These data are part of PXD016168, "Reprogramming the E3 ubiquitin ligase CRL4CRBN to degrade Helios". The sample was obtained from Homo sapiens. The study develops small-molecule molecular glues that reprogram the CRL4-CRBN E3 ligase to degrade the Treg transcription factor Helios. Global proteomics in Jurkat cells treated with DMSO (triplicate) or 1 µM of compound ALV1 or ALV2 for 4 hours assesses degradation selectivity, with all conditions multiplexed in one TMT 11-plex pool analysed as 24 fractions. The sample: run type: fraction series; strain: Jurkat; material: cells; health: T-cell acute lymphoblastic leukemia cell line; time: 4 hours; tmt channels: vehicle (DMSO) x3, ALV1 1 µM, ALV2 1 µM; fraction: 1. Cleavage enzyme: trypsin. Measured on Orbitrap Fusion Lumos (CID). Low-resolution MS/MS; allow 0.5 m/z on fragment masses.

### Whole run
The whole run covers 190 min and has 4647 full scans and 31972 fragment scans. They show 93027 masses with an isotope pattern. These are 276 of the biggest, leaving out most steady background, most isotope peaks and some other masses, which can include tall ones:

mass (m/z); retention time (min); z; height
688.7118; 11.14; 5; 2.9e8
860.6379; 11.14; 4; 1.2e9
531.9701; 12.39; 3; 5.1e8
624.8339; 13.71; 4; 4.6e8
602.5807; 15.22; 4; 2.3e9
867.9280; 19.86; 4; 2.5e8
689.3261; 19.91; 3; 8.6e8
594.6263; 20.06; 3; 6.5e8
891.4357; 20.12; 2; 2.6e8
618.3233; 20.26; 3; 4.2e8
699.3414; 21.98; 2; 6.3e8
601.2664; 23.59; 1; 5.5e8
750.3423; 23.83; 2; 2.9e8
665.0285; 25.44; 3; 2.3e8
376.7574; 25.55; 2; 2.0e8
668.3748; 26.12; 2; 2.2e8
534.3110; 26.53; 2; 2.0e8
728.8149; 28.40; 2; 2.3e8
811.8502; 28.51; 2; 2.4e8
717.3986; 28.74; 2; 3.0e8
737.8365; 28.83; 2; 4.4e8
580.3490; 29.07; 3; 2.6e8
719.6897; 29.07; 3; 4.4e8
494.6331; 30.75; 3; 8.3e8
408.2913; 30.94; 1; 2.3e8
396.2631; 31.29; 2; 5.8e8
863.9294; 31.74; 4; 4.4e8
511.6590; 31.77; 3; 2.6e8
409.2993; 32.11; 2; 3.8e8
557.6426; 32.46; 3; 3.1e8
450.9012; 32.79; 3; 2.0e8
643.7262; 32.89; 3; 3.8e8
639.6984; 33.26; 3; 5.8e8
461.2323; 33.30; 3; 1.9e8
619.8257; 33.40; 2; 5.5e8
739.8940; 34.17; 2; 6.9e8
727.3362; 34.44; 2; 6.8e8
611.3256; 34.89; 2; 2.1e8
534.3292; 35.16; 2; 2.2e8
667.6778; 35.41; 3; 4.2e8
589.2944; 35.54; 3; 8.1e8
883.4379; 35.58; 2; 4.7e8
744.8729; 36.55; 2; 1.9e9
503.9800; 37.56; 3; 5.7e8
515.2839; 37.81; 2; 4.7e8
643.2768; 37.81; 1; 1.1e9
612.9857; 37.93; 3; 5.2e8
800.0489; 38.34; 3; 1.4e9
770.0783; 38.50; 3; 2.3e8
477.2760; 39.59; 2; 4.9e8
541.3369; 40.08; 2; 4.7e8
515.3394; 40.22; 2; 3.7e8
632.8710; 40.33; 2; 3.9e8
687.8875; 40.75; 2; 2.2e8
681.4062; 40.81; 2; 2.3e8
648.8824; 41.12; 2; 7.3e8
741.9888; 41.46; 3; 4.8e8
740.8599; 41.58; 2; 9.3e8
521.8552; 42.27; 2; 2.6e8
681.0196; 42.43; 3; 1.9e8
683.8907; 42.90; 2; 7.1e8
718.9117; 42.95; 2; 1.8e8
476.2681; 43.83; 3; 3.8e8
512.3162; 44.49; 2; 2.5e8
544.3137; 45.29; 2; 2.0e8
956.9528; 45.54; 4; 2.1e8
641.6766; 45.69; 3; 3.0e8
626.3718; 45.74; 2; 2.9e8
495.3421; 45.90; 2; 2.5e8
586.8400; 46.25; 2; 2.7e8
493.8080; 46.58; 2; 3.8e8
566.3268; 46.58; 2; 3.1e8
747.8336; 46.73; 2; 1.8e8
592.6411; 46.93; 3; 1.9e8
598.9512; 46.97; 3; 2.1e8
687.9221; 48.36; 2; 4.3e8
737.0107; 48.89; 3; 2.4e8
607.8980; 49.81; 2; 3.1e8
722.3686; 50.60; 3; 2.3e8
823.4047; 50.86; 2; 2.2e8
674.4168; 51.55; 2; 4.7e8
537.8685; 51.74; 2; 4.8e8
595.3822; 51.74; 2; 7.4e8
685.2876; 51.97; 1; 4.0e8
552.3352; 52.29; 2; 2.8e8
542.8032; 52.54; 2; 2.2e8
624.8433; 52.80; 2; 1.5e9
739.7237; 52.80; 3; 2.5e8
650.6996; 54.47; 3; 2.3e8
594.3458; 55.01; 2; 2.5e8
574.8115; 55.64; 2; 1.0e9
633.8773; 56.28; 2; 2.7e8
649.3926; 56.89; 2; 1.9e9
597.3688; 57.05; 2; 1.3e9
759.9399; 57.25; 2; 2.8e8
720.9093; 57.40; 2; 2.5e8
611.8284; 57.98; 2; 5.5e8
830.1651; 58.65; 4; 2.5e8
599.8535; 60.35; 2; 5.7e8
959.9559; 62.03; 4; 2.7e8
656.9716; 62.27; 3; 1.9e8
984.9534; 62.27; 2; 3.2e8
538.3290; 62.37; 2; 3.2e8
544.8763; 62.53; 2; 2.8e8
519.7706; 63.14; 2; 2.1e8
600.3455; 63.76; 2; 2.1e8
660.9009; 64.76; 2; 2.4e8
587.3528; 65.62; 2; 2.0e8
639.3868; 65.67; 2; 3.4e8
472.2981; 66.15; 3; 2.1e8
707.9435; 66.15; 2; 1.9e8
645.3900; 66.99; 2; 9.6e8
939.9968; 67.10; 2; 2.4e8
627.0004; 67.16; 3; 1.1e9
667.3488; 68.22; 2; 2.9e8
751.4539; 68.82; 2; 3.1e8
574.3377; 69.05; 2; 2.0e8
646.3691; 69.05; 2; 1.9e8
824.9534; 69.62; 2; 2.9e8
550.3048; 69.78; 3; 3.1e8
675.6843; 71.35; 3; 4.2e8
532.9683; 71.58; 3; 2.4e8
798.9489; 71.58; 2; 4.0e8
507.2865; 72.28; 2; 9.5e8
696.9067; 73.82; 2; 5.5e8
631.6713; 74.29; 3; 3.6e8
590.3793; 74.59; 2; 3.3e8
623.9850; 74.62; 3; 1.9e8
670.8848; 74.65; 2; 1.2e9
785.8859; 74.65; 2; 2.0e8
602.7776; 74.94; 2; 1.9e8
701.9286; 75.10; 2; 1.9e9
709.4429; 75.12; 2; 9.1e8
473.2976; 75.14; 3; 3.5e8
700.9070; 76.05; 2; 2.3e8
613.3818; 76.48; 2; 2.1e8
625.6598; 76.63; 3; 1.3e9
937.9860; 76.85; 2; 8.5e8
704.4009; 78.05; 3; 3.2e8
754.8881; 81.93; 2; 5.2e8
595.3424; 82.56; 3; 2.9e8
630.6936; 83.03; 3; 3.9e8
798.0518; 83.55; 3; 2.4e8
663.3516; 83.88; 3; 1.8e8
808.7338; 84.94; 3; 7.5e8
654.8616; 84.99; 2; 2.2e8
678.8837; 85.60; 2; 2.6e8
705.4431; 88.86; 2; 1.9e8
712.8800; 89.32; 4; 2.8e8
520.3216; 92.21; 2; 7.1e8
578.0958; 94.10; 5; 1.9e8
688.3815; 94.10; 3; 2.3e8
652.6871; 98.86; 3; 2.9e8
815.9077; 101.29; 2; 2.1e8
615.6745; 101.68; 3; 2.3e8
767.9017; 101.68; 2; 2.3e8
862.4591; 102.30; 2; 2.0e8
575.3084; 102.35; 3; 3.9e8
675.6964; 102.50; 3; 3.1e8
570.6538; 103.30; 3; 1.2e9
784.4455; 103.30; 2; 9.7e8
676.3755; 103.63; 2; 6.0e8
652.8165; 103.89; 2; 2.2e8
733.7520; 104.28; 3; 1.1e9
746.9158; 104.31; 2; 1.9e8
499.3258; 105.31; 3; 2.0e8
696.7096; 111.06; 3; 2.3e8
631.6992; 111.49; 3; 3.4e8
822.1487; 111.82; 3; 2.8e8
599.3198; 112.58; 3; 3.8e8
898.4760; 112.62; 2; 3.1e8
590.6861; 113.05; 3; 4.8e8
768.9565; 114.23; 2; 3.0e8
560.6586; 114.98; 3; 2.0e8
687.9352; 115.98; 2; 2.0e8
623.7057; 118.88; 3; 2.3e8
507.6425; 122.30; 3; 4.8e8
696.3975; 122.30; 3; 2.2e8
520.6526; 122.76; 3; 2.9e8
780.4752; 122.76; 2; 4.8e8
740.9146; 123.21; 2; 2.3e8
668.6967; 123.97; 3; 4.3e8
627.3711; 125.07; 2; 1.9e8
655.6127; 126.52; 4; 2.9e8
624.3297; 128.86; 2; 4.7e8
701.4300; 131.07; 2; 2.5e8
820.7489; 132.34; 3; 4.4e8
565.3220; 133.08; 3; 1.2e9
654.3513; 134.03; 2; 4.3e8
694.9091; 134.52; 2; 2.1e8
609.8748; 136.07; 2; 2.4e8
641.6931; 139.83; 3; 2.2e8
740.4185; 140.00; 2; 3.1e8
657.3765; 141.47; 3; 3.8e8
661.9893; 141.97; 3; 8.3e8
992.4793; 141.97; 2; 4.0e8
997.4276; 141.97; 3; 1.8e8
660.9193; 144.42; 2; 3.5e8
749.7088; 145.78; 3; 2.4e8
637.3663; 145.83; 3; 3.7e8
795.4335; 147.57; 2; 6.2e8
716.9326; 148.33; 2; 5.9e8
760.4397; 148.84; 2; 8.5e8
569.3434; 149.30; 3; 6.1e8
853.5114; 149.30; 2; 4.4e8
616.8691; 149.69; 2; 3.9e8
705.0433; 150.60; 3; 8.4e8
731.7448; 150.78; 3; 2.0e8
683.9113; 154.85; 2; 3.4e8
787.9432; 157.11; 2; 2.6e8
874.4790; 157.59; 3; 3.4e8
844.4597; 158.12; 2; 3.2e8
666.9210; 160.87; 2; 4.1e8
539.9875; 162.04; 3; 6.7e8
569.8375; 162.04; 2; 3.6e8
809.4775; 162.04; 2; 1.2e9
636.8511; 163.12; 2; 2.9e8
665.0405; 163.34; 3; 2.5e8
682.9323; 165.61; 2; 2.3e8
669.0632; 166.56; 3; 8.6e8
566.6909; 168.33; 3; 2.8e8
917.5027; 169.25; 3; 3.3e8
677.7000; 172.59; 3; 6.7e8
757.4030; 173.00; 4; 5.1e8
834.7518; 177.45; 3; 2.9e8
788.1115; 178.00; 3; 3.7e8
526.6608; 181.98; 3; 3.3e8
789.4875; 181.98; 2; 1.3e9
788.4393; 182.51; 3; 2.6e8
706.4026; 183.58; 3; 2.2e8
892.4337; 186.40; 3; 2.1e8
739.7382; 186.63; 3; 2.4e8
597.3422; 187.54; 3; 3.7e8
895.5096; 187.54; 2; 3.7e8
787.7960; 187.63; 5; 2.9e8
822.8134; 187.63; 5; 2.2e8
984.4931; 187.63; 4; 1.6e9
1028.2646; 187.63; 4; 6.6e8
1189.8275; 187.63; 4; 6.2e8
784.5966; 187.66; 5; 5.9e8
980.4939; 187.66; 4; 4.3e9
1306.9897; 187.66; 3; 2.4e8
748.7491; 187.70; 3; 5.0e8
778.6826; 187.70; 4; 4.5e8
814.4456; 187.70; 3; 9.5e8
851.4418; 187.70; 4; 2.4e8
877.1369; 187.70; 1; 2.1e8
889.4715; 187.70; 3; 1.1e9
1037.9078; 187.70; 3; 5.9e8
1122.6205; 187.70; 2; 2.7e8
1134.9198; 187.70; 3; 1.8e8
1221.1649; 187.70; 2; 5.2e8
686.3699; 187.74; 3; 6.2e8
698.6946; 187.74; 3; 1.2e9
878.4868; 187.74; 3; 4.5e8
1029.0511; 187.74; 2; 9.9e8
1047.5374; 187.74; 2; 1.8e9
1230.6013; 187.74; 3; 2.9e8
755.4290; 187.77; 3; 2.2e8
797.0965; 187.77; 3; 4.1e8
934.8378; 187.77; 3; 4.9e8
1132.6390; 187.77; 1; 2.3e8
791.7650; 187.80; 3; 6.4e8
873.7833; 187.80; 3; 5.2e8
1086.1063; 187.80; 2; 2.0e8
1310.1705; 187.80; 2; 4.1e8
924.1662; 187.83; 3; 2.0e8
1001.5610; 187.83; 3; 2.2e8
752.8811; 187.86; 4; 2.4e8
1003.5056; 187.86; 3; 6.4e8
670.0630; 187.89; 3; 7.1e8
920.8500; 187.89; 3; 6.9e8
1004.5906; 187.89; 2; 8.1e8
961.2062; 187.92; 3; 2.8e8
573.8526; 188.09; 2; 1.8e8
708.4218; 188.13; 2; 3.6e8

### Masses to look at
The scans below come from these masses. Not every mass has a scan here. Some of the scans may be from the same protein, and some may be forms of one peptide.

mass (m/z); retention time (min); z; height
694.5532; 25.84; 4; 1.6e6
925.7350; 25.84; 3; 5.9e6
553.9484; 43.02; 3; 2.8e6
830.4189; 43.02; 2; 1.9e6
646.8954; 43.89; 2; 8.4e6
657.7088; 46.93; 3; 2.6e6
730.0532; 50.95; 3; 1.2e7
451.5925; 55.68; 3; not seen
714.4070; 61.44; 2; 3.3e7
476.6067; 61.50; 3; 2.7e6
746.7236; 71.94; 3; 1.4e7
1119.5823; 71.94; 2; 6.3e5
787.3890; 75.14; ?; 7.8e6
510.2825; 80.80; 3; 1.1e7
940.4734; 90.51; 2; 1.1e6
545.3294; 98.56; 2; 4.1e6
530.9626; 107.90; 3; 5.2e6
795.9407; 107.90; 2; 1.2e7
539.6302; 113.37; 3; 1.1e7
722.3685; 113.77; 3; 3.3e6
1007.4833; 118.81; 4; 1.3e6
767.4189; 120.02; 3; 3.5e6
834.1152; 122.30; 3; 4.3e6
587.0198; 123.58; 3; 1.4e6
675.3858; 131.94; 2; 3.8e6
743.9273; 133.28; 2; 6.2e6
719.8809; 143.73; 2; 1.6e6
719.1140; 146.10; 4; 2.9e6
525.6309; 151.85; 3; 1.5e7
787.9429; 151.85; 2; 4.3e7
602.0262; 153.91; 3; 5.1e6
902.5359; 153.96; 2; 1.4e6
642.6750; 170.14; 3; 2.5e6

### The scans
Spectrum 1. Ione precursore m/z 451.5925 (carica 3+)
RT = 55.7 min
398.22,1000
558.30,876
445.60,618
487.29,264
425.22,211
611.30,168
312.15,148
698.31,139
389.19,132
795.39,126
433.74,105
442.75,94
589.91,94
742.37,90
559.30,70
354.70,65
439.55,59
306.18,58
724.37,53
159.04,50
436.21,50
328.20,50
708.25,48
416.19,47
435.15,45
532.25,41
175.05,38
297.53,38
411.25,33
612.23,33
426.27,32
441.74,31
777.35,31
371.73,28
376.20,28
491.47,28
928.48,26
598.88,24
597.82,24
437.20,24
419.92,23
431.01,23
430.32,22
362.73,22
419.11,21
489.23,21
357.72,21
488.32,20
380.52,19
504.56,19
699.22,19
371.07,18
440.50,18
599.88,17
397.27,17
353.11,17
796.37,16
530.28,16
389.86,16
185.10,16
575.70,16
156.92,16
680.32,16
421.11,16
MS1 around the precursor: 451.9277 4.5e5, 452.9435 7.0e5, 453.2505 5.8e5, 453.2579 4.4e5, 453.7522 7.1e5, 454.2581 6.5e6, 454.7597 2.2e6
Labelled peaks: 398.22 y6(2+); 558.30 b4; 445.60 precursor-H2O(3+); 487.29 b3; 425.22 y3; 611.30 y4; 312.15 y2; 698.31 y5; 389.19 y6-H2O(2+); 795.39 y6; 433.74 y7(2+); 589.91 b9(2+); 742.37 b6; 559.30 b4+i; 306.18 y4(2+); 724.37 b6-H2O; 159.04 immonium W; 328.20 b5(2+); 416.19 b2; 175.05 y1; 612.23 y4+i; 426.27 y3+i; 777.35 y6-H2O; 371.73 b6(2+); 928.48 b7; 362.73 b6-H2O(2+); 488.32 b3+i; 699.22 y5+i; 796.37 y6+i
First choice: (tmt)-SVAAPSWLHR - 0.99
Source protein: Vigilin (HDLBP, Q00341)

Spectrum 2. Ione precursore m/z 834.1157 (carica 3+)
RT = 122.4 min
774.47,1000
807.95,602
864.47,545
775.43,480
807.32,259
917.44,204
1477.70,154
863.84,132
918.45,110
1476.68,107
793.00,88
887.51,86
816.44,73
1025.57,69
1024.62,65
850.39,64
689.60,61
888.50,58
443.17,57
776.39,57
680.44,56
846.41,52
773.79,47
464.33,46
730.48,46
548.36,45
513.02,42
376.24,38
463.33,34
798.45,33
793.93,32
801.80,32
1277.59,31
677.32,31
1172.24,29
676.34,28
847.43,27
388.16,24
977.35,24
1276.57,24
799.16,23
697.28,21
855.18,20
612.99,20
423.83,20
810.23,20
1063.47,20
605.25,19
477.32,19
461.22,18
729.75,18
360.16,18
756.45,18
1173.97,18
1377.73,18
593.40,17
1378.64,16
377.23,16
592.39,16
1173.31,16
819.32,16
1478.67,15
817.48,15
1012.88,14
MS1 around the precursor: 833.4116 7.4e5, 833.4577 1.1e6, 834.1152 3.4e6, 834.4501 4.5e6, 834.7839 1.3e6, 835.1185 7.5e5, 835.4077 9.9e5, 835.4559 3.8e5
Labelled peaks: 774.47 y5; 807.32 b14(2+); 917.44 b8; 863.84 b15(2+) or y14(2+); 918.45 b8+i; 1476.68 b13; 887.51 y6; 1024.62 y7; 888.50 y6+i; 846.41 b7; 548.36 y3; 513.02 y7(2+); 376.24 y1; 798.45 b14-H2O(2+); 677.32 y4; 676.34 b5; 847.43 b7+i; 1276.57 b11; 612.99 y9(2+); 605.25 b4; 477.32 y2; 1377.73 b12; 1378.64 b12+i
First choice: (tmt)-GGTC(cam)AVAAPFDTVHIPEATK(tmt) - 0.99
Source protein: tRNA (uracil-5-)-methyltransferase homolog A (TRMT2A, Q8IZ69)

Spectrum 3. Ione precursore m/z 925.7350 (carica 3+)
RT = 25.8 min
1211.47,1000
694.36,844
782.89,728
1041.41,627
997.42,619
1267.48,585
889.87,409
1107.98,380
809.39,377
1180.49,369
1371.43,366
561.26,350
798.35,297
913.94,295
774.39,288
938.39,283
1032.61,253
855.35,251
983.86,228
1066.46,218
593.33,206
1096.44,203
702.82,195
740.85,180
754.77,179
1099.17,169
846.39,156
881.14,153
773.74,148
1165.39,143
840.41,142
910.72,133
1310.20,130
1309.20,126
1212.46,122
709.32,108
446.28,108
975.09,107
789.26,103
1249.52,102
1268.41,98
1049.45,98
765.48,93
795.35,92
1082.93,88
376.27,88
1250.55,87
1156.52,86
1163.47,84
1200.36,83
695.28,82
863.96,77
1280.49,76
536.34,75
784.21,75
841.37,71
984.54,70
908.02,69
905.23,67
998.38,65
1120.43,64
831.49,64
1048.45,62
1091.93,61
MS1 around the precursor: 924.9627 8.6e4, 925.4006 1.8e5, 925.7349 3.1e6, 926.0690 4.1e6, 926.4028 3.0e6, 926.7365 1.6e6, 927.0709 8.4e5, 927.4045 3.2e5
Labelled peaks: 1211.47 b9; 694.36 y4; 782.89 y11(2+); 1041.41 b16(2+); 997.42 b7; 1267.48 y9; 889.87 y13(2+); 1107.98 y17(2+); 809.39 y5; 1180.49 y8; 1371.43 b10; 561.26 b3; 798.35 b12(2+); 938.39 y6; 855.35 b13(2+); 983.86 b15(2+); 1066.46 y7; 593.33 y3; 1096.44 b8; 702.82 y10(2+); 754.77 b11(2+); 846.39 b13-H2O(2+); 773.74 y11-H2O(2+); 1165.39 y18(2+); 840.41 y12(2+); 1212.46 b9+i; 446.28 b2; 975.09 b15-H2O(2+); 789.26 b12-H2O(2+); 1249.52 y9-H2O; 1268.41 y9+i; 1049.45 y7-NH3; 795.35 b5; 1082.93 b17-H2O(2+); 376.27 y1; 1156.52 y18-H2O(2+); 1163.47 y8-NH3; 1200.36 b19(2+); 695.28 y4+i; 536.34 y2; 998.38 b7+i; 1120.43 b18(2+); 831.49 y12-H2O(2+); 1048.45 y7-H2O; 1091.93 b17(2+)
First choice: (tmt)-TDDSFSDVDC(cam)HSNQEDTGC(cam)K(tmt) - 0.99
Source protein: Mismatch repair endonuclease PMS2 (PMS2, P54278) (or a close relative)

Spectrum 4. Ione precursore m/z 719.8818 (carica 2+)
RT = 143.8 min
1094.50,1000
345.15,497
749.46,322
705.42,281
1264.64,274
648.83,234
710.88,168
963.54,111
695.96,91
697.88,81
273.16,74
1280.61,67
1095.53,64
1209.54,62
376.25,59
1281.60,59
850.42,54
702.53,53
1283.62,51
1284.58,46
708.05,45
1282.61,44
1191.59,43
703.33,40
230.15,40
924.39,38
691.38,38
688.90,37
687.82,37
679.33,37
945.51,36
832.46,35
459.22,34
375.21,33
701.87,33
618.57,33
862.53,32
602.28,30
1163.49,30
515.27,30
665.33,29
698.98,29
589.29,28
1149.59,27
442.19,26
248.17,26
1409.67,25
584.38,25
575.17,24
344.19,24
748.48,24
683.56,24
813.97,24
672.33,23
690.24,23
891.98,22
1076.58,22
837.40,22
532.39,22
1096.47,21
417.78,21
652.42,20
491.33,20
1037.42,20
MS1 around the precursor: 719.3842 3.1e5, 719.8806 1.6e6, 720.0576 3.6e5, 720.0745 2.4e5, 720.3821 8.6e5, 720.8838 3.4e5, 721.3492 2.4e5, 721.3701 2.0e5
Labelled peaks: 1094.50 y9; 345.15 b1; 749.46 b5; 1264.64 b9; 710.88 precursor-H2O(2+); 963.54 b7; 273.16 y2-NH3; 1095.53 y9+i; 850.42 b6; 924.39 y7; 945.51 b7-H2O; 832.46 b6-H2O; 459.22 y3-NH3; 602.28 b4; 515.27 b3; 589.29 y4; 1149.59 b8; 584.38 b4-H2O; 672.33 y5-H2O; 1076.58 y9-H2O; 837.40 y6; 1037.42 y8
First choice: (tmt)-N(deam)GISFTIWDR - 0.99
Source protein: Ubiquitin-like modifier-activating enzyme 6 (UBA6, A0AVT1)

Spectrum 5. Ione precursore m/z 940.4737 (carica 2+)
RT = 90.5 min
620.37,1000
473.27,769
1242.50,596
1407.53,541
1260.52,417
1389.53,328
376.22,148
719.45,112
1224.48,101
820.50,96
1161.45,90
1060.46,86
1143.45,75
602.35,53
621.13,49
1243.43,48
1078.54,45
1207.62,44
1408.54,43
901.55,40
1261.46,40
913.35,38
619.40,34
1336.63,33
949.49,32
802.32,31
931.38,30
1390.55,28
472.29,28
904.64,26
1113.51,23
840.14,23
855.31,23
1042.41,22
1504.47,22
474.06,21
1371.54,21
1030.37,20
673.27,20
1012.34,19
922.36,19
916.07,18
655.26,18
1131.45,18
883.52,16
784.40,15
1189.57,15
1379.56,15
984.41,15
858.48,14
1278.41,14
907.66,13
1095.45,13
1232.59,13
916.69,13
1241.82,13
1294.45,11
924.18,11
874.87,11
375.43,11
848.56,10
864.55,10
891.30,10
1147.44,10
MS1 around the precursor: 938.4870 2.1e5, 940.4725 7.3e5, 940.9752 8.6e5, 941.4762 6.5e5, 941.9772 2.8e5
Labelled peaks: 620.37 y3; 473.27 y2; 1242.50 b11-H2O; 1407.53 b12 or y10; 1260.52 b11; 1389.53 b12-H2O; 376.22 y1; 719.45 y4; 820.50 y5; 1161.45 b10; 1060.46 b9; 1143.45 b10-H2O; 602.35 y3-H2O; 1243.43 b11-H2O+i; 1078.54 y7; 1207.62 y8; 1261.46 b11+i; 913.35 b8-H2O; 1336.63 y9; 949.49 y6; 802.32 b7; 931.38 b8; 1390.55 b12-H2O+i; 1042.41 b9-H2O
First choice: TEEIAEEEETVFPK(tmt) - 0.99
Source protein: Nucleolar RNA helicase 2 (DDX21, Q9NR30)

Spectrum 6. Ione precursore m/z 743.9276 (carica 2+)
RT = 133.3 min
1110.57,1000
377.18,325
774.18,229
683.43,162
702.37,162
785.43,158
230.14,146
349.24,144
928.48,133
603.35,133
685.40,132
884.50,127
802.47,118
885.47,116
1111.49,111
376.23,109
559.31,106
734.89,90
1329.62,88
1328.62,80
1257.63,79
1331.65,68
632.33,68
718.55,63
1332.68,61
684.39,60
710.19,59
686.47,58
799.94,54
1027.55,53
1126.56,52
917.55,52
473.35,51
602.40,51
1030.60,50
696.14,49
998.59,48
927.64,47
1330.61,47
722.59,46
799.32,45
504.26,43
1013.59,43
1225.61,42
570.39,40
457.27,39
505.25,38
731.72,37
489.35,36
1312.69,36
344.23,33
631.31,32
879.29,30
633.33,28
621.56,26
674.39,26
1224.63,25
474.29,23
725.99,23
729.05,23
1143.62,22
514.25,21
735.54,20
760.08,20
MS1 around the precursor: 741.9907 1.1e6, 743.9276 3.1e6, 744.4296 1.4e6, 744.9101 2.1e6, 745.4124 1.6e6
Labelled peaks: 1110.57 y10; 377.18 b1; 702.37 b4; 785.43 y7; 349.24 a1; 928.48 b6; 603.35 b3; 685.40 b4-NH3; 884.50 y8; 1111.49 y10+i; 559.31 y5; 734.89 precursor-H2O(2+); 686.47 b4-NH3+i; 1027.55 b7; 1126.56 b8; 799.32 b5; 1013.59 y9; 1225.61 b9; 457.27 b2-NH3; 1312.69 b10; 344.23 y3-NH3; 674.39 a4; 474.29 b2
First choice: (tmt)-FPEVPEVVVSR - 0.99
Source protein: TGF-beta-activated kinase 1 and MAP3K7-binding protein 2 (TAB2, Q9NYJ8)

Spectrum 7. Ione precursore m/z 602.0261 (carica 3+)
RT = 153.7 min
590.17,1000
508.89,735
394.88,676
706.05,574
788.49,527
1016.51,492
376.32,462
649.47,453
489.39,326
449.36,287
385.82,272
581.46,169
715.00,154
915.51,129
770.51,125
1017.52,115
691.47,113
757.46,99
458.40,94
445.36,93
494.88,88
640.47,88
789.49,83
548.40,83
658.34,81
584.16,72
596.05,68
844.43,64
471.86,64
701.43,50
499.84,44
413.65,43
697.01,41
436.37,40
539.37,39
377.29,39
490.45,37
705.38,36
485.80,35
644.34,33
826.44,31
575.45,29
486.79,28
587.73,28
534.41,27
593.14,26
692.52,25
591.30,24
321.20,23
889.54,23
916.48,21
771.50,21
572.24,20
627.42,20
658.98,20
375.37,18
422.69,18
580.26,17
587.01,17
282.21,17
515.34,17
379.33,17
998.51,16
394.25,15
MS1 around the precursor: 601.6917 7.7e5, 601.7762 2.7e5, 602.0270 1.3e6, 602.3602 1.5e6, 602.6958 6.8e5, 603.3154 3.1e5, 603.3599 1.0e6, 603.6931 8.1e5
Labelled peaks: 508.89 b7(2+); 394.88 y5(2+); 706.05 b11-H2O(2+); 788.49 y5; 1016.51 b7; 376.32 y1; 649.47 b10-H2O(2+); 489.39 y2; 449.36 b6-H2O(2+); 715.00 b11(2+); 915.51 b6; 770.51 y5-H2O; 1017.52 b7+i; 691.47 y4; 757.46 b4; 458.40 b6(2+); 445.36 y6(2+); 789.49 y5+i; 548.40 b8-H2O(2+); 658.34 b10(2+); 844.43 b5; 499.84 b7-H2O(2+); 377.29 y1+i; 490.45 y2+i; 644.34 b3; 826.44 b5-H2O; 692.52 y4+i; 889.54 y6; 916.48 b6+i
First choice: (tmt)-WEVLSATPTTIK(tmt) - 0.99
Source protein: Transcription factor Sp3 (SP3, Q02447)

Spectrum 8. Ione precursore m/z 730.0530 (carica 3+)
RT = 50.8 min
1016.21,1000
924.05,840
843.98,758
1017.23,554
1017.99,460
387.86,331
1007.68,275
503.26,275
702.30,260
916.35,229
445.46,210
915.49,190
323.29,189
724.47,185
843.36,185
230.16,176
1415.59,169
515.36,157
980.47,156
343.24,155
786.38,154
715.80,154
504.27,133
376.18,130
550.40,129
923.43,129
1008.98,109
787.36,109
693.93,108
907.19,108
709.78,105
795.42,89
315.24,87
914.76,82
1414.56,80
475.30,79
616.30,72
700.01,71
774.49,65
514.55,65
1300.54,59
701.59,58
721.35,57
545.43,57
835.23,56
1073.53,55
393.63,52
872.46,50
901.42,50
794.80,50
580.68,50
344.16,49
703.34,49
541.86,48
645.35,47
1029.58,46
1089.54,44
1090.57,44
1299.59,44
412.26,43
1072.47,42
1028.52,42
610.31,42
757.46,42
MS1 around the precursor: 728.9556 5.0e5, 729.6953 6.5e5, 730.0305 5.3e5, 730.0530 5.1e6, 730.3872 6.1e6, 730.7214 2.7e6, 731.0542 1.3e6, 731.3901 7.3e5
Labelled peaks: 387.86 y8(3+) or y4(2+); 503.26 b2; 702.30 y10(2+); 445.46 y5(2+); 323.29 y3(2+); 724.47 precursor-H2O(3+); 843.36 y13(2+); 343.24 b1; 786.38 b5; 376.18 y1; 550.40 b8(2+); 923.43 y14(2+); 907.19 b14(2+); 315.24 a1; 1414.56 b11; 475.30 a2; 616.30 y14(3+); 774.49 y4; 545.43 y7(2+); 794.80 y12(2+); 580.68 y8(2+); 645.35 y3; 1089.54 y7; 1299.59 b10; 1028.52 b7
First choice: (tmt)-IC(cam)PGENQAAEDELRK(tmt) - 0.99
Source protein: Mismatch repair endonuclease PMS2 (PMS2, P54278)

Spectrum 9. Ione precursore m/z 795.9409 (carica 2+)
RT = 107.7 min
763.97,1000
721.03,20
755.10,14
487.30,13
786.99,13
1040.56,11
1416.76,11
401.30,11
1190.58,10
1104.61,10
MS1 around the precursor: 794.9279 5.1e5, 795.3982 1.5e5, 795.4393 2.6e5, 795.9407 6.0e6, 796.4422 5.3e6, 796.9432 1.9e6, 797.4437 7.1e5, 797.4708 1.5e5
Labelled peaks: 487.30 b2; 1416.76 b11; 401.30 y3; 1190.58 b9; 1104.61 y10
First choice: (tmt)-QEM(ox)GGIVTELIR - 0.90
Source protein: CD82 antigen (CD82, P27701)

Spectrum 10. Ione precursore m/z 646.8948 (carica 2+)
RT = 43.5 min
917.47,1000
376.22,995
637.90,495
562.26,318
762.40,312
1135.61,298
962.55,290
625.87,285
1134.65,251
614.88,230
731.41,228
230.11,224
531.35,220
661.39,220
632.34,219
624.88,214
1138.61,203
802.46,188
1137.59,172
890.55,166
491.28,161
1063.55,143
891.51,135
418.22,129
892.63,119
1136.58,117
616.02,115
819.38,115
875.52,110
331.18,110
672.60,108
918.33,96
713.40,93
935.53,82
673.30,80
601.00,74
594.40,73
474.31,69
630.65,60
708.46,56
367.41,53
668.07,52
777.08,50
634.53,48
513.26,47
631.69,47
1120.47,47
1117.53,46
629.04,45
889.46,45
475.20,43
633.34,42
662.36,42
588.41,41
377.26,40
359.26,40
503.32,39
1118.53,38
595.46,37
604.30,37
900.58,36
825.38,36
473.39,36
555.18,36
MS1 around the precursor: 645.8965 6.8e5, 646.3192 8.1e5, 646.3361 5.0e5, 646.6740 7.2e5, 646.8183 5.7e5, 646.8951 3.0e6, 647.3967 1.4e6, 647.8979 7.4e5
Labelled peaks: 917.47 b7; 376.22 y1; 637.90 precursor-H2O(2+); 562.26 y3; 762.40 y5; 962.55 y7; 731.41 b5; 531.35 b3; 661.39 y4; 632.34 b4; 802.46 b6; 491.28 y2; 418.22 b2; 875.52 y6; 331.18 b1; 918.33 b7+i; 713.40 b5-H2O; 474.31 y2-NH3; 513.26 b3-H2O; 889.46 a7; 633.34 b4+i; 662.36 y4+i; 377.26 y1+i; 359.26 y1-NH3; 503.32 a3
First choice: (tmt)-TSLTVADK(tmt) - 0.99
Source protein: Kinesin-like protein KIF11 (KIF11, P52732)

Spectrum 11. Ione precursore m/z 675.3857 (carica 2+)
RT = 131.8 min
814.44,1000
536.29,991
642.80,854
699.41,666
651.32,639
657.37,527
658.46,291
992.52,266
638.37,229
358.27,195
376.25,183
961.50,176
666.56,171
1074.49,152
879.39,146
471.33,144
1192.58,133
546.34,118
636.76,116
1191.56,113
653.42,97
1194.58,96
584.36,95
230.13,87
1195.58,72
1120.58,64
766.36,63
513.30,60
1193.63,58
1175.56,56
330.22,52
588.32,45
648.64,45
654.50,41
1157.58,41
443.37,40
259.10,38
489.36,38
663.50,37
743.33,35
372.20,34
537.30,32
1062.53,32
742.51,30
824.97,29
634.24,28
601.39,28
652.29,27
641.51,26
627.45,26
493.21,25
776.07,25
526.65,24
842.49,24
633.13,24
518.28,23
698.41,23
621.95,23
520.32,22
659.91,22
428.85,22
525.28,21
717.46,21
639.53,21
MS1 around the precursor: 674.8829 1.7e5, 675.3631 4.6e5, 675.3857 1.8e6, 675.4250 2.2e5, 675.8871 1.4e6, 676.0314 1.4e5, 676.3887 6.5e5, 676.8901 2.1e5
Labelled peaks: 814.44 b5; 536.29 y4; 699.41 b4; 651.32 y5; 992.52 y8; 358.27 b1; 961.50 b6; 666.56 precursor-H2O(2+); 1074.49 b7; 879.39 y7; 471.33 b2; 584.36 b3; 766.36 y6; 1175.56 b8; 330.22 a1; 1157.58 b8-H2O; 443.37 a2; 259.10 y2-NH3; 372.20 y3-NH3; 537.30 y4+i; 634.24 y5-NH3; 652.29 y5+i; 518.28 y4-H2O
First choice: (tmt)-QIIDDFITR - 0.99
Source protein: DnaJ homolog subfamily C member 16 (DNAJC16, Q9Y2G8)

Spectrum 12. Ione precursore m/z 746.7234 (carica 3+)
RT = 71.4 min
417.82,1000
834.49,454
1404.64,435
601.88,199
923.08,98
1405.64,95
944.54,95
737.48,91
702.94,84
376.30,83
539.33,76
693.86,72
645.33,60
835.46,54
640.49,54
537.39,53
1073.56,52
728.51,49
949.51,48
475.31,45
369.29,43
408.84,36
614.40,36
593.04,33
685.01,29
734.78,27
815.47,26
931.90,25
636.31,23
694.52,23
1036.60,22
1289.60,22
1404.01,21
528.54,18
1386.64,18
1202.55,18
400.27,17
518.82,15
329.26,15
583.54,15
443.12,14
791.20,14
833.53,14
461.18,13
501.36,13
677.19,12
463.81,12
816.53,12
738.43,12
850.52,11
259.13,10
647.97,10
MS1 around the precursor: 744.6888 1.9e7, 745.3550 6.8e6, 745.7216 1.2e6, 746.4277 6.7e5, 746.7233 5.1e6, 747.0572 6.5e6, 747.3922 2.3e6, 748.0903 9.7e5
Labelled peaks: 417.82 y5(2+); 834.49 y5; 1404.64 b11; 601.88 b9(2+); 923.08 b15-H2O(2+); 1405.64 b11+i; 944.54 b7; 737.48 y4; 702.94 b11(2+); 376.30 y1; 539.33 y2; 693.86 b11-H2O(2+); 645.33 b10(2+); 835.46 y5+i; 640.49 y3; 537.39 b8(2+); 1073.56 b8; 728.51 b5; 949.51 y6; 475.31 y6(2+); 369.29 y4(2+); 614.40 b4; 593.04 b9-H2O(2+); 815.47 b6; 931.90 b15(2+); 636.31 b10-H2O(2+); 1036.60 y7; 1289.60 b10; 400.27 b2; 329.26 b1; 501.36 b3; 738.43 y4+i
First choice: (tmt)-VATLNSEEESDPPTYK(tmt) - 0.99
Source protein: Vigilin (HDLBP, Q00341)

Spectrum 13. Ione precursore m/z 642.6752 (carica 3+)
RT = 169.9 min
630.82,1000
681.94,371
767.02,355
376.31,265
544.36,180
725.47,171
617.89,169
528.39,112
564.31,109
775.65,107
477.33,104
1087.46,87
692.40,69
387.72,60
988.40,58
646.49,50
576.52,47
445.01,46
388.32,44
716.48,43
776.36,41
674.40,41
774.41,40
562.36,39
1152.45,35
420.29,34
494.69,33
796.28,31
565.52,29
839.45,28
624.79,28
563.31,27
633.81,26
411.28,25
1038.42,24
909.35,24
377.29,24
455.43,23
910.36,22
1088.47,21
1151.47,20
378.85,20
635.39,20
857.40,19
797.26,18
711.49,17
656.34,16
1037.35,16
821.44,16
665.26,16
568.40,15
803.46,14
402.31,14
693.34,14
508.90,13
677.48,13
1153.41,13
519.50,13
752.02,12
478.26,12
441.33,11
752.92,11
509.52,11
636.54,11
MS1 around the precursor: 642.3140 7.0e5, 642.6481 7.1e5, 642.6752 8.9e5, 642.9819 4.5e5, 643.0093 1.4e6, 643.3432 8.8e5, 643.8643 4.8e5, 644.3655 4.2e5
Labelled peaks: 681.94 b10(2+); 767.02 b12-H2O(2+); 376.31 y1; 544.36 b7(2+); 725.47 b11(2+); 617.89 b8(2+); 564.31 y3; 775.65 b12(2+); 477.33 y2; 1087.46 b7; 692.40 y5; 988.40 b6; 646.49 b9(2+); 674.40 y5-H2O; 420.29 y6(2+); 494.69 b6(2+); 839.45 y6; 377.29 y1+i; 1088.47 b7+i; 693.34 y5+i; 478.26 y2+i
First choice: (tmt)-TYTFDMVFGASTK(tmt) - 0.99
Source protein: Kinesin-like protein KIF11 (KIF11, P52732)

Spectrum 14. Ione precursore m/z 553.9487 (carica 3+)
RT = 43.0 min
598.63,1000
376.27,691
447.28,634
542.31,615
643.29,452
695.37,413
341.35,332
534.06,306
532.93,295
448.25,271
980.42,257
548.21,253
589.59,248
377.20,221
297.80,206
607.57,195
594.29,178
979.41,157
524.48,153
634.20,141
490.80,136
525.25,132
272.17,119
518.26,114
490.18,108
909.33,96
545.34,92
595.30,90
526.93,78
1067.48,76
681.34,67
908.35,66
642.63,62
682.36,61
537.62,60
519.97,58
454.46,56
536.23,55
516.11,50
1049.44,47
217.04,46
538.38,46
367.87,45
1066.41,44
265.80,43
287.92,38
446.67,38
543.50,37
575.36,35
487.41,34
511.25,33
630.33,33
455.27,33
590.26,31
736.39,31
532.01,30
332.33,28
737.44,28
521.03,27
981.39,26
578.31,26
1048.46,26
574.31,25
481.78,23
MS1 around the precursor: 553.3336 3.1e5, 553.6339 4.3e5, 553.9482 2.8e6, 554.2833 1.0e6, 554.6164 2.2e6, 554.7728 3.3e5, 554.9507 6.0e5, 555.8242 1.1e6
Labelled peaks: 376.27 y1; 447.28 y2; 341.35 y4(2+); 534.06 b8(2+); 548.21 precursor-H2O(3+); 377.20 y1+i; 297.80 y3(2+); 607.57 b9(2+); 594.29 y3; 979.41 b7; 634.20 y10(2+) or b10-H2O(2+); 490.18 b7(2+) or b2-H2O; 595.30 y3+i; 681.34 y4; 908.35 b6; 1066.41 b8; 736.39 b4; 1048.46 b8-H2O
First choice: (tmt)-YDLDGDASM(ox)AK(tmt) - 0.99
Source protein: Serine/threonine-protein kinase TBK1 (TBK1, Q9UHD2)

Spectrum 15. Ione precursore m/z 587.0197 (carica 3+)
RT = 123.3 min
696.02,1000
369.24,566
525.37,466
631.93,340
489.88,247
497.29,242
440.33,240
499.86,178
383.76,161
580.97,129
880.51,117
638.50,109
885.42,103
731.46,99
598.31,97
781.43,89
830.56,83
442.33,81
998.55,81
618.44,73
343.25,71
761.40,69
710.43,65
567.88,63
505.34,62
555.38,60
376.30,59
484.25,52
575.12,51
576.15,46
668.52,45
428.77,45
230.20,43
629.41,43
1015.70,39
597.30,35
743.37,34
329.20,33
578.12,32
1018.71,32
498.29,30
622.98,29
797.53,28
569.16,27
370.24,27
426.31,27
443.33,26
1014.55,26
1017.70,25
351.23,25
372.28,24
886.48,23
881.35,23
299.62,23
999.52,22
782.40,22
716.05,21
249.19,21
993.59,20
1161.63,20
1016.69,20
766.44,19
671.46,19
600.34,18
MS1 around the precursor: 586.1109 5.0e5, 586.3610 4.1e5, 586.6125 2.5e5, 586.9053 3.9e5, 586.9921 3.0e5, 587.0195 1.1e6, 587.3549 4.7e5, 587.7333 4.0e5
Labelled peaks: 696.02 b11(2+); 369.24 y3; 525.37 b8(2+); 489.88 b7(2+); 497.29 y9(2+); 440.33 b6(2+); 383.76 b5(2+); 580.97 precursor-H2O(3+); 880.51 y8; 638.50 b10(2+); 781.43 y7; 343.25 b1; 710.43 y6; 484.25 y4; 629.41 b4; 597.30 y5; 370.24 y3+i; 351.23 y3-H2O; 881.35 y8+i; 782.40 y7+i; 993.59 y9; 766.44 b5
First choice: (tmt)-LASQHLVAILDPPR - 0.99
Source protein: tRNA (uracil-5-)-methyltransferase homolog A (TRMT2A, Q8IZ69)

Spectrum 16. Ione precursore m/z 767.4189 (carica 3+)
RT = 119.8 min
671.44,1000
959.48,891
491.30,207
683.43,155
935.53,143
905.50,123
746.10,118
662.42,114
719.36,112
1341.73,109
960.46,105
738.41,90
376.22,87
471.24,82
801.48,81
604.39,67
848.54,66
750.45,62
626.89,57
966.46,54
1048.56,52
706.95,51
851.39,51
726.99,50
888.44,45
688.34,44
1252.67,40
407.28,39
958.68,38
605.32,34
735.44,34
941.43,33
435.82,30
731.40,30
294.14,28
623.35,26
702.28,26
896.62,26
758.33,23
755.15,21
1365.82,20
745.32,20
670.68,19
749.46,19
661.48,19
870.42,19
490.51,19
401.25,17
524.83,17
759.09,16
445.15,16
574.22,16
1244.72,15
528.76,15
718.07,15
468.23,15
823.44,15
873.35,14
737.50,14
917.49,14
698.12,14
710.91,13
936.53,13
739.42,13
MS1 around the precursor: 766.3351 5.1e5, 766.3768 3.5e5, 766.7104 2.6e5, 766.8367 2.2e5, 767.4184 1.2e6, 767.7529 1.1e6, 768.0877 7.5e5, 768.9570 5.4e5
Labelled peaks: 671.44 y10(2+); 959.48 b7; 491.30 y2; 683.43 b11(2+); 935.53 y6; 905.50 b15(2+); 662.42 y10-H2O(2+); 719.36 y4; 1341.73 y10; 960.46 b7+i; 376.22 y1; 801.48 b5; 604.39 y3; 848.54 y5; 750.45 y12(2+); 626.89 b10(2+); 1048.56 y7; 706.95 y11(2+); 726.99 b12(2+); 888.44 b6; 688.34 b4; 1252.67 b10; 605.32 y3+i; 941.43 b7-H2O; 702.28 y4-NH3; 896.62 b15-H2O(2+); 1365.82 b11; 1244.72 y9; 936.53 y6+i
First choice: (tmt)-QSENISAPPVLSEDIDK(tmt) - 0.99
Source protein: DmX-like protein 2 (DMXL2, Q8TDJ6)

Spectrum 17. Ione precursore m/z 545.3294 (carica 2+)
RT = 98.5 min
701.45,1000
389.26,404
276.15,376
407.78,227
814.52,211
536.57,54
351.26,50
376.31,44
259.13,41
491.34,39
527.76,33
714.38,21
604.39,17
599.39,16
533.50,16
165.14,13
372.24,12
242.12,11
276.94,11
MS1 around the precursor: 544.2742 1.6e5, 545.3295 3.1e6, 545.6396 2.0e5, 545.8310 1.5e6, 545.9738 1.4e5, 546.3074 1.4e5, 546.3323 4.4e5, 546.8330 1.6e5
Labelled peaks: 701.45 y4; 389.26 b3; 276.15 b2; 407.78 y5(2+); 814.52 y5; 536.57 precursor-H2O(2+); 351.26 y4(2+); 376.31 y1; 259.13 b2-NH3; 491.34 y2; 714.38 b6; 604.39 y3; 599.39 b5; 372.24 b3-NH3
First choice: FQLPLDK(tmt) - 0.99
Source protein: Histone-lysine N-methyltransferase 2A (KMT2A, Q03164)

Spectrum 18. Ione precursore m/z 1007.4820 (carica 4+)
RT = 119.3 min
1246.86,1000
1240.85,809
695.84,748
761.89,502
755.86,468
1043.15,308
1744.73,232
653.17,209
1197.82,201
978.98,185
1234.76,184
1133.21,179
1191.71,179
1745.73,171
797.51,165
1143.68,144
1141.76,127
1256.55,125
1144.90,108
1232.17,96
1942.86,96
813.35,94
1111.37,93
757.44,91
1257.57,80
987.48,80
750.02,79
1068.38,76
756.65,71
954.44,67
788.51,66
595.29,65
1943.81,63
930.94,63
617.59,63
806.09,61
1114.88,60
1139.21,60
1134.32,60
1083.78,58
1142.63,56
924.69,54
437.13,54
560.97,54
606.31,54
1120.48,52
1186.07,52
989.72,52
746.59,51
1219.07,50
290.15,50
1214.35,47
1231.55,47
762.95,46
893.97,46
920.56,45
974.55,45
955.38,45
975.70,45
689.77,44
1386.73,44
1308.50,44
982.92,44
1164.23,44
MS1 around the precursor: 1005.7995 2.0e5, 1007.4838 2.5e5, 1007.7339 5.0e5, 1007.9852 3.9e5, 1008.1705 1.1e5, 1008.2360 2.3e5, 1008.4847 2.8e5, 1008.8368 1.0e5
Labelled peaks: 1246.86 b34(3+); 695.84 b18(3+); 761.89 b20(3+); 755.86 b20-H2O(3+); 1043.15 b18(2+); 1744.73 y17; 1197.82 b33(3+); 978.98 b17(2+); 1133.21 b20-H2O(2+); 1191.71 b33-H2O(3+); 1745.73 y17+i; 797.51 b14-H3PO4(2+); 1141.76 b21-H3PO4(2+); 1942.86 y19; 813.35 b22(3+); 1111.37 b30(3+); 1943.81 y19+i; 437.13 y4; 560.97 b9(2+); 1120.48 b9; 290.15 y3
First choice: (tmt)-VEHPNGTGVLGPHS(ph)PPAQPTPGPPDNTLQETGTFPSS - 0.90
Source protein: tRNA (uracil-5-)-methyltransferase homolog A (TRMT2A, Q8IZ69)

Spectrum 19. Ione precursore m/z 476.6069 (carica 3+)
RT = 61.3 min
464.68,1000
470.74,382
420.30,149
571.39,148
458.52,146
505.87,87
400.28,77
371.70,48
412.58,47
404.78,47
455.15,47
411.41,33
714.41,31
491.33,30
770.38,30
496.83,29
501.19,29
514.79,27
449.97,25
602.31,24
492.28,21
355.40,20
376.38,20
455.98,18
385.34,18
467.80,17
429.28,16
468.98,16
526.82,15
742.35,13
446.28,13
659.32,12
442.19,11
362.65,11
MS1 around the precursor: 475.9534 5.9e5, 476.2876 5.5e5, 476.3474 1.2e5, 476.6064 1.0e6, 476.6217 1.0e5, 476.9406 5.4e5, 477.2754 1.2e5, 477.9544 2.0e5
Labelled peaks: 464.68 b7(2+); 470.74 precursor-H2O(3+); 420.30 y8-H2O(2+); 571.39 b3; 505.87 b8-H2O(2+); 400.28 y3; 404.78 b6-H2O(2+); 514.79 b8(2+); 602.31 y5; 376.38 b5-H2O(2+); 659.32 y6
First choice: (tmt)-LDIPTGTTPQR - 0.99
Source protein: Kinesin-like protein KIF11 (KIF11, P52732)

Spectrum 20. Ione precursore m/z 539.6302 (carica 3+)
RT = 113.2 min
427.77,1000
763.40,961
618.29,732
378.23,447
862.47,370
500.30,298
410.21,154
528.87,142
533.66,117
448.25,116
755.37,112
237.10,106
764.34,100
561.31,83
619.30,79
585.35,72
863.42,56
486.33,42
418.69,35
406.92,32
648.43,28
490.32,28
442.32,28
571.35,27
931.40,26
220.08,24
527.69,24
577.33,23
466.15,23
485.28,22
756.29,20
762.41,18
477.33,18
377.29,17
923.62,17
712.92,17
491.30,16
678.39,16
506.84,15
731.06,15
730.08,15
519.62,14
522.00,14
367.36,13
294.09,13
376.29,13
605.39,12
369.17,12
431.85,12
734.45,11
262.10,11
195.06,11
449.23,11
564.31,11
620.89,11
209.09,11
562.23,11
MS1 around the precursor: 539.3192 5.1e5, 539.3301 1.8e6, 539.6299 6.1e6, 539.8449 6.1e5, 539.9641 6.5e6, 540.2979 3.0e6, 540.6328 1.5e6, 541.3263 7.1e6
Labelled peaks: 427.77 y7(2+); 763.40 b5; 618.29 y5; 378.23 y6(2+); 862.47 b6; 500.30 b7(2+); 528.87 b8(2+); 533.66 precursor-H2O(3+); 448.25 y3; 755.37 y6; 764.34 b5+i; 561.31 y4; 619.30 y5+i; 585.35 b9(2+); 863.42 b6+i; 418.69 y7-H2O(2+); 648.43 b4; 490.32 b2; 577.33 b3; 485.28 y8(2+); 756.29 y6+i; 449.23 y3+i; 562.23 y4+i
First choice: (tmt)-FISADVHGIWSR - 0.99
Source protein: Ubiquitin-like modifier-activating enzyme 6 (UBA6, A0AVT1)

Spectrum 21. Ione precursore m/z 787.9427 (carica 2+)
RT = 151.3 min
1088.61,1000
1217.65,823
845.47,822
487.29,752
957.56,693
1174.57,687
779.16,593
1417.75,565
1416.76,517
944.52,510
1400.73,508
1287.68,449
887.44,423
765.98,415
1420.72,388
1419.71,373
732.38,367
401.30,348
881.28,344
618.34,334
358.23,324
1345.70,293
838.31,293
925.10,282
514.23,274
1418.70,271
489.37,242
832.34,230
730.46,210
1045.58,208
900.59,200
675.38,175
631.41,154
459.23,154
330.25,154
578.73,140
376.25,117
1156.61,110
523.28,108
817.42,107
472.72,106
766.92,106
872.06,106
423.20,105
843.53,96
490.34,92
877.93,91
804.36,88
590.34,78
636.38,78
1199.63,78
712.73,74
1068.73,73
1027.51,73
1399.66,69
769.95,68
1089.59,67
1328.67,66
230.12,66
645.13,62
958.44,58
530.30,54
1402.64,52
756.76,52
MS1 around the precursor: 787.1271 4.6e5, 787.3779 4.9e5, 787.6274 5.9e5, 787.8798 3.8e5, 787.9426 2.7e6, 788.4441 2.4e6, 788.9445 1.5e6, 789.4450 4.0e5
Relative to scan 9, this peptide measures about 16.00 Da lighter. Recurring here: scan 9's b2 and y3. Shifted by that mass: scan 9's b9 to 1174.57, b11 to 1400.73, y10 to 1088.61.
Labelled peaks: 1088.61 y10; 1217.65 y11; 845.47 b6; 487.29 b2; 957.56 y9; 1174.57 b9; 779.16 precursor-H2O(2+); 944.52 b7; 1400.73 b11; 1287.68 b10; 732.38 b5; 401.30 y3; 618.34 b3; 358.23 b1; 730.46 y6; 1045.58 b8; 900.59 y8; 675.38 b4; 631.41 y5; 459.23 a2; 330.25 a1; 1156.61 b9-H2O; 817.42 a6; 843.53 y7; 590.34 a3; 1199.63 y11-H2O; 1027.51 b8-H2O; 1089.59 y10+i; 958.44 y9+i; 530.30 y4
First choice: (tmt)-QEMGGIVTELIR - 0.99
Source protein: CD82 antigen (CD82, P27701)

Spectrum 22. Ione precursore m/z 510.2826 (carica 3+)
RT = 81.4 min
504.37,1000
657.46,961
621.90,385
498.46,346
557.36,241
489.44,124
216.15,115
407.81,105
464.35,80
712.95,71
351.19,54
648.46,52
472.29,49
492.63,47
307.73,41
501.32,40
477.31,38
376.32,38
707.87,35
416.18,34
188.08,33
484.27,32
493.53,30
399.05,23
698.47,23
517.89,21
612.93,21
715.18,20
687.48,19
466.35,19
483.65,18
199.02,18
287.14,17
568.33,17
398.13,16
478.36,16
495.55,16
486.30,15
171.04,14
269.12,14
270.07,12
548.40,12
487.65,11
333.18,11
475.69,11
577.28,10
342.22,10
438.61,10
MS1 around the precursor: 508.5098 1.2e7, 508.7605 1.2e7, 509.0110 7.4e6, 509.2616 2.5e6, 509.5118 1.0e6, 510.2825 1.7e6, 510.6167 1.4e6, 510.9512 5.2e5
Labelled peaks: 504.37 precursor-H2O(3+); 657.46 y9(2+); 621.90 y8(2+); 557.36 y7(2+); 216.15 b2; 407.81 y5(2+); 464.35 y6(2+); 351.19 y4(2+); 307.73 y3(2+); 477.31 y2; 376.32 y1; 707.87 y10(2+); 416.18 b4; 188.08 a2; 715.18 b6; 478.36 y2+i
First choice: NTAEWLLSHTK(tmt) - 0.99
Source protein: Purine nucleoside phosphorylase (PNP, P00491)

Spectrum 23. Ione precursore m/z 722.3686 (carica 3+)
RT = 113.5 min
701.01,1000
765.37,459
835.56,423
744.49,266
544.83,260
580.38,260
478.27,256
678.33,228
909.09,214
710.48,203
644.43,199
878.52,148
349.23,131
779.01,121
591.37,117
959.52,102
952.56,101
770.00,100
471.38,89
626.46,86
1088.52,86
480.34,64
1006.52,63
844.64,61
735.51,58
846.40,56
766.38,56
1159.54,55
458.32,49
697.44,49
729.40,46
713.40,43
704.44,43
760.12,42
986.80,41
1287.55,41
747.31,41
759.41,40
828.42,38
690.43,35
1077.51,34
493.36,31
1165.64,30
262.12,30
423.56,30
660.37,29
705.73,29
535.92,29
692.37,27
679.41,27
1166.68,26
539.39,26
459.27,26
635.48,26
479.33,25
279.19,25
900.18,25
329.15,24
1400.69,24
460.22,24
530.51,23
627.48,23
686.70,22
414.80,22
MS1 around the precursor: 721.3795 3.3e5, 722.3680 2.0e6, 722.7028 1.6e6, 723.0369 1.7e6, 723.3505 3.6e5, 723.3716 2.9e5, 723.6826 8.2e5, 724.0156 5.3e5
Labelled peaks: 701.01 b11(2+); 765.37 y7; 835.56 b14-H2O(2+); 744.49 b12(2+); 544.83 b8(2+); 580.38 b9(2+); 478.27 y4; 678.33 y6; 909.09 b15(2+) or y17-H2O(2+); 644.43 b4; 878.52 y8; 349.23 y3; 779.01 b13-H2O(2+); 591.37 y5; 959.52 b7; 952.56 b16(2+); 626.46 b4-H2O; 1088.52 b8; 1006.52 y9; 844.64 b14(2+); 735.51 b12-H2O(2+); 846.40 b6; 766.38 y7+i; 1159.54 b9; 1287.55 b10; 747.31 y7-H2O; 759.41 b5; 828.42 b6-H2O; 1077.51 y10; 262.12 y2; 679.41 y6+i; 539.39 y10(2+); 635.48 b10-H2O(2+); 479.33 y4+i; 1400.69 b11; 627.48 b4-H2O+i
First choice: (tmt)-TQGQDSLEAQLSSLESSR - 0.99
Source protein: Histone-lysine N-methyltransferase 2A (KMT2A, Q03164)

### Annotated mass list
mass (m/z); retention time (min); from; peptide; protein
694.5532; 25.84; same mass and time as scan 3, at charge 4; (tmt)-TDDSFSDVDC(cam)HSNQEDTGC(cam)K(tmt); PMS2 (or a close relative)
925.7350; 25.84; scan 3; (tmt)-TDDSFSDVDC(cam)HSNQEDTGC(cam)K(tmt); PMS2 (or a close relative)
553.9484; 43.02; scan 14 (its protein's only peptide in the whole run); (tmt)-YDLDGDASM(ox)AK(tmt); TBK1 (rests on one peptide)
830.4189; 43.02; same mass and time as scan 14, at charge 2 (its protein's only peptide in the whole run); (tmt)-YDLDGDASM(ox)AK(tmt); TBK1 (rests on one peptide)
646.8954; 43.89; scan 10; (tmt)-TSLTVADK(tmt); KIF11
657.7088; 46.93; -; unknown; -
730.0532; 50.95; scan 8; (tmt)-IC(cam)PGENQAAEDELRK(tmt); PMS2
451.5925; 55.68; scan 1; (tmt)-SVAAPSWLHR; HDLBP
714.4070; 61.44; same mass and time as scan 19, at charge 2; (tmt)-LDIPTGTTPQR; KIF11
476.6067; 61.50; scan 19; (tmt)-LDIPTGTTPQR; KIF11
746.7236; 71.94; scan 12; (tmt)-VATLNSEEESDPPTYK(tmt); HDLBP
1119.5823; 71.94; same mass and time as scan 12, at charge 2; (tmt)-VATLNSEEESDPPTYK(tmt); HDLBP
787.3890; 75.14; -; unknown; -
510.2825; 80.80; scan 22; NTAEWLLSHTK(tmt); PNP
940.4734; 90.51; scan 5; TEEIAEEEETVFPK(tmt); DDX21
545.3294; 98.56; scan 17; FQLPLDK(tmt); KMT2A
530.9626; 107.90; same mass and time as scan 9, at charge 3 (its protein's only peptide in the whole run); (tmt)-QEM(ox)GGIVTELIR; CD82 (rests on one peptide)
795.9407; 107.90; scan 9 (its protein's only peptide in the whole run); (tmt)-QEM(ox)GGIVTELIR; CD82 (rests on one peptide)
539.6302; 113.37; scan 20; (tmt)-FISADVHGIWSR; UBA6
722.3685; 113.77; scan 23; (tmt)-TQGQDSLEAQLSSLESSR; KMT2A
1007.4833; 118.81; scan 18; (tmt)-VEHPNGTGVLGPHS(ph)PPAQPTPGPPDNTLQETGTFPSS; TRMT2A
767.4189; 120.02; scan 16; (tmt)-QSENISAPPVLSEDIDK(tmt); DMXL2
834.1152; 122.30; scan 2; (tmt)-GGTC(cam)AVAAPFDTVHIPEATK(tmt); TRMT2A
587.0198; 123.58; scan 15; (tmt)-LASQHLVAILDPPR; TRMT2A
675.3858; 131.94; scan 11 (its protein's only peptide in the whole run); (tmt)-QIIDDFITR; DNAJC16 (rests on one peptide)
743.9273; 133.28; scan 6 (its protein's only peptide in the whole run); (tmt)-FPEVPEVVVSR; TAB2 (rests on one peptide)
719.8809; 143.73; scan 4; (tmt)-N(deam)GISFTIWDR; UBA6
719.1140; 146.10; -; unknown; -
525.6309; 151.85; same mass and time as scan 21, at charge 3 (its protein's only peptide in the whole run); (tmt)-QEMGGIVTELIR; CD82 (rests on one peptide)
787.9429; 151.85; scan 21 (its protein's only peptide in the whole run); (tmt)-QEMGGIVTELIR; CD82 (rests on one peptide)
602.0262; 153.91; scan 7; (tmt)-WEVLSATPTTIK(tmt); SP3
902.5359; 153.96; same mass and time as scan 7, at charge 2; (tmt)-WEVLSATPTTIK(tmt); SP3
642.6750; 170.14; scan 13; (tmt)-TYTFDMVFGASTK(tmt); KIF11

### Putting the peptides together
- Scans 1 and 12: 2 peptides of Vigilin (HDLBP, Q00341). These scans cover residues 26-41 and 368-377 of its 1268 residues.
- Scans 2, 15 and 18: 3 peptides of tRNA (uracil-5-)-methyltransferase homolog A (TRMT2A, Q8IZ69). These scans cover residues 267-286, 500-513 and 589-625 of its 625 residues.
- Scans 3 and 8: 2 peptides of Mismatch repair endonuclease PMS2 (PMS2, P54278). These scans cover residues 542-561 and 652-666 of its 862 residues. 1 of the peptides could also come from a close relative.
- Scans 4 and 20: 2 peptides of Ubiquitin-like modifier-activating enzyme 6 (UBA6, A0AVT1). These scans cover residues 183-194 and 948-957 of its 1052 residues.
- Scans 10, 13 and 19: 3 peptides of Kinesin-like protein KIF11 (KIF11, P52732). These scans cover residues 65-77, 660-667 and 919-929 of its 1056 residues.
- Scans 17 and 23: 2 peptides of Histone-lysine N-methyltransferase 2A (KMT2A, Q03164). These scans cover residues 2791-2808 and 3543-3549 of its 3969 residues.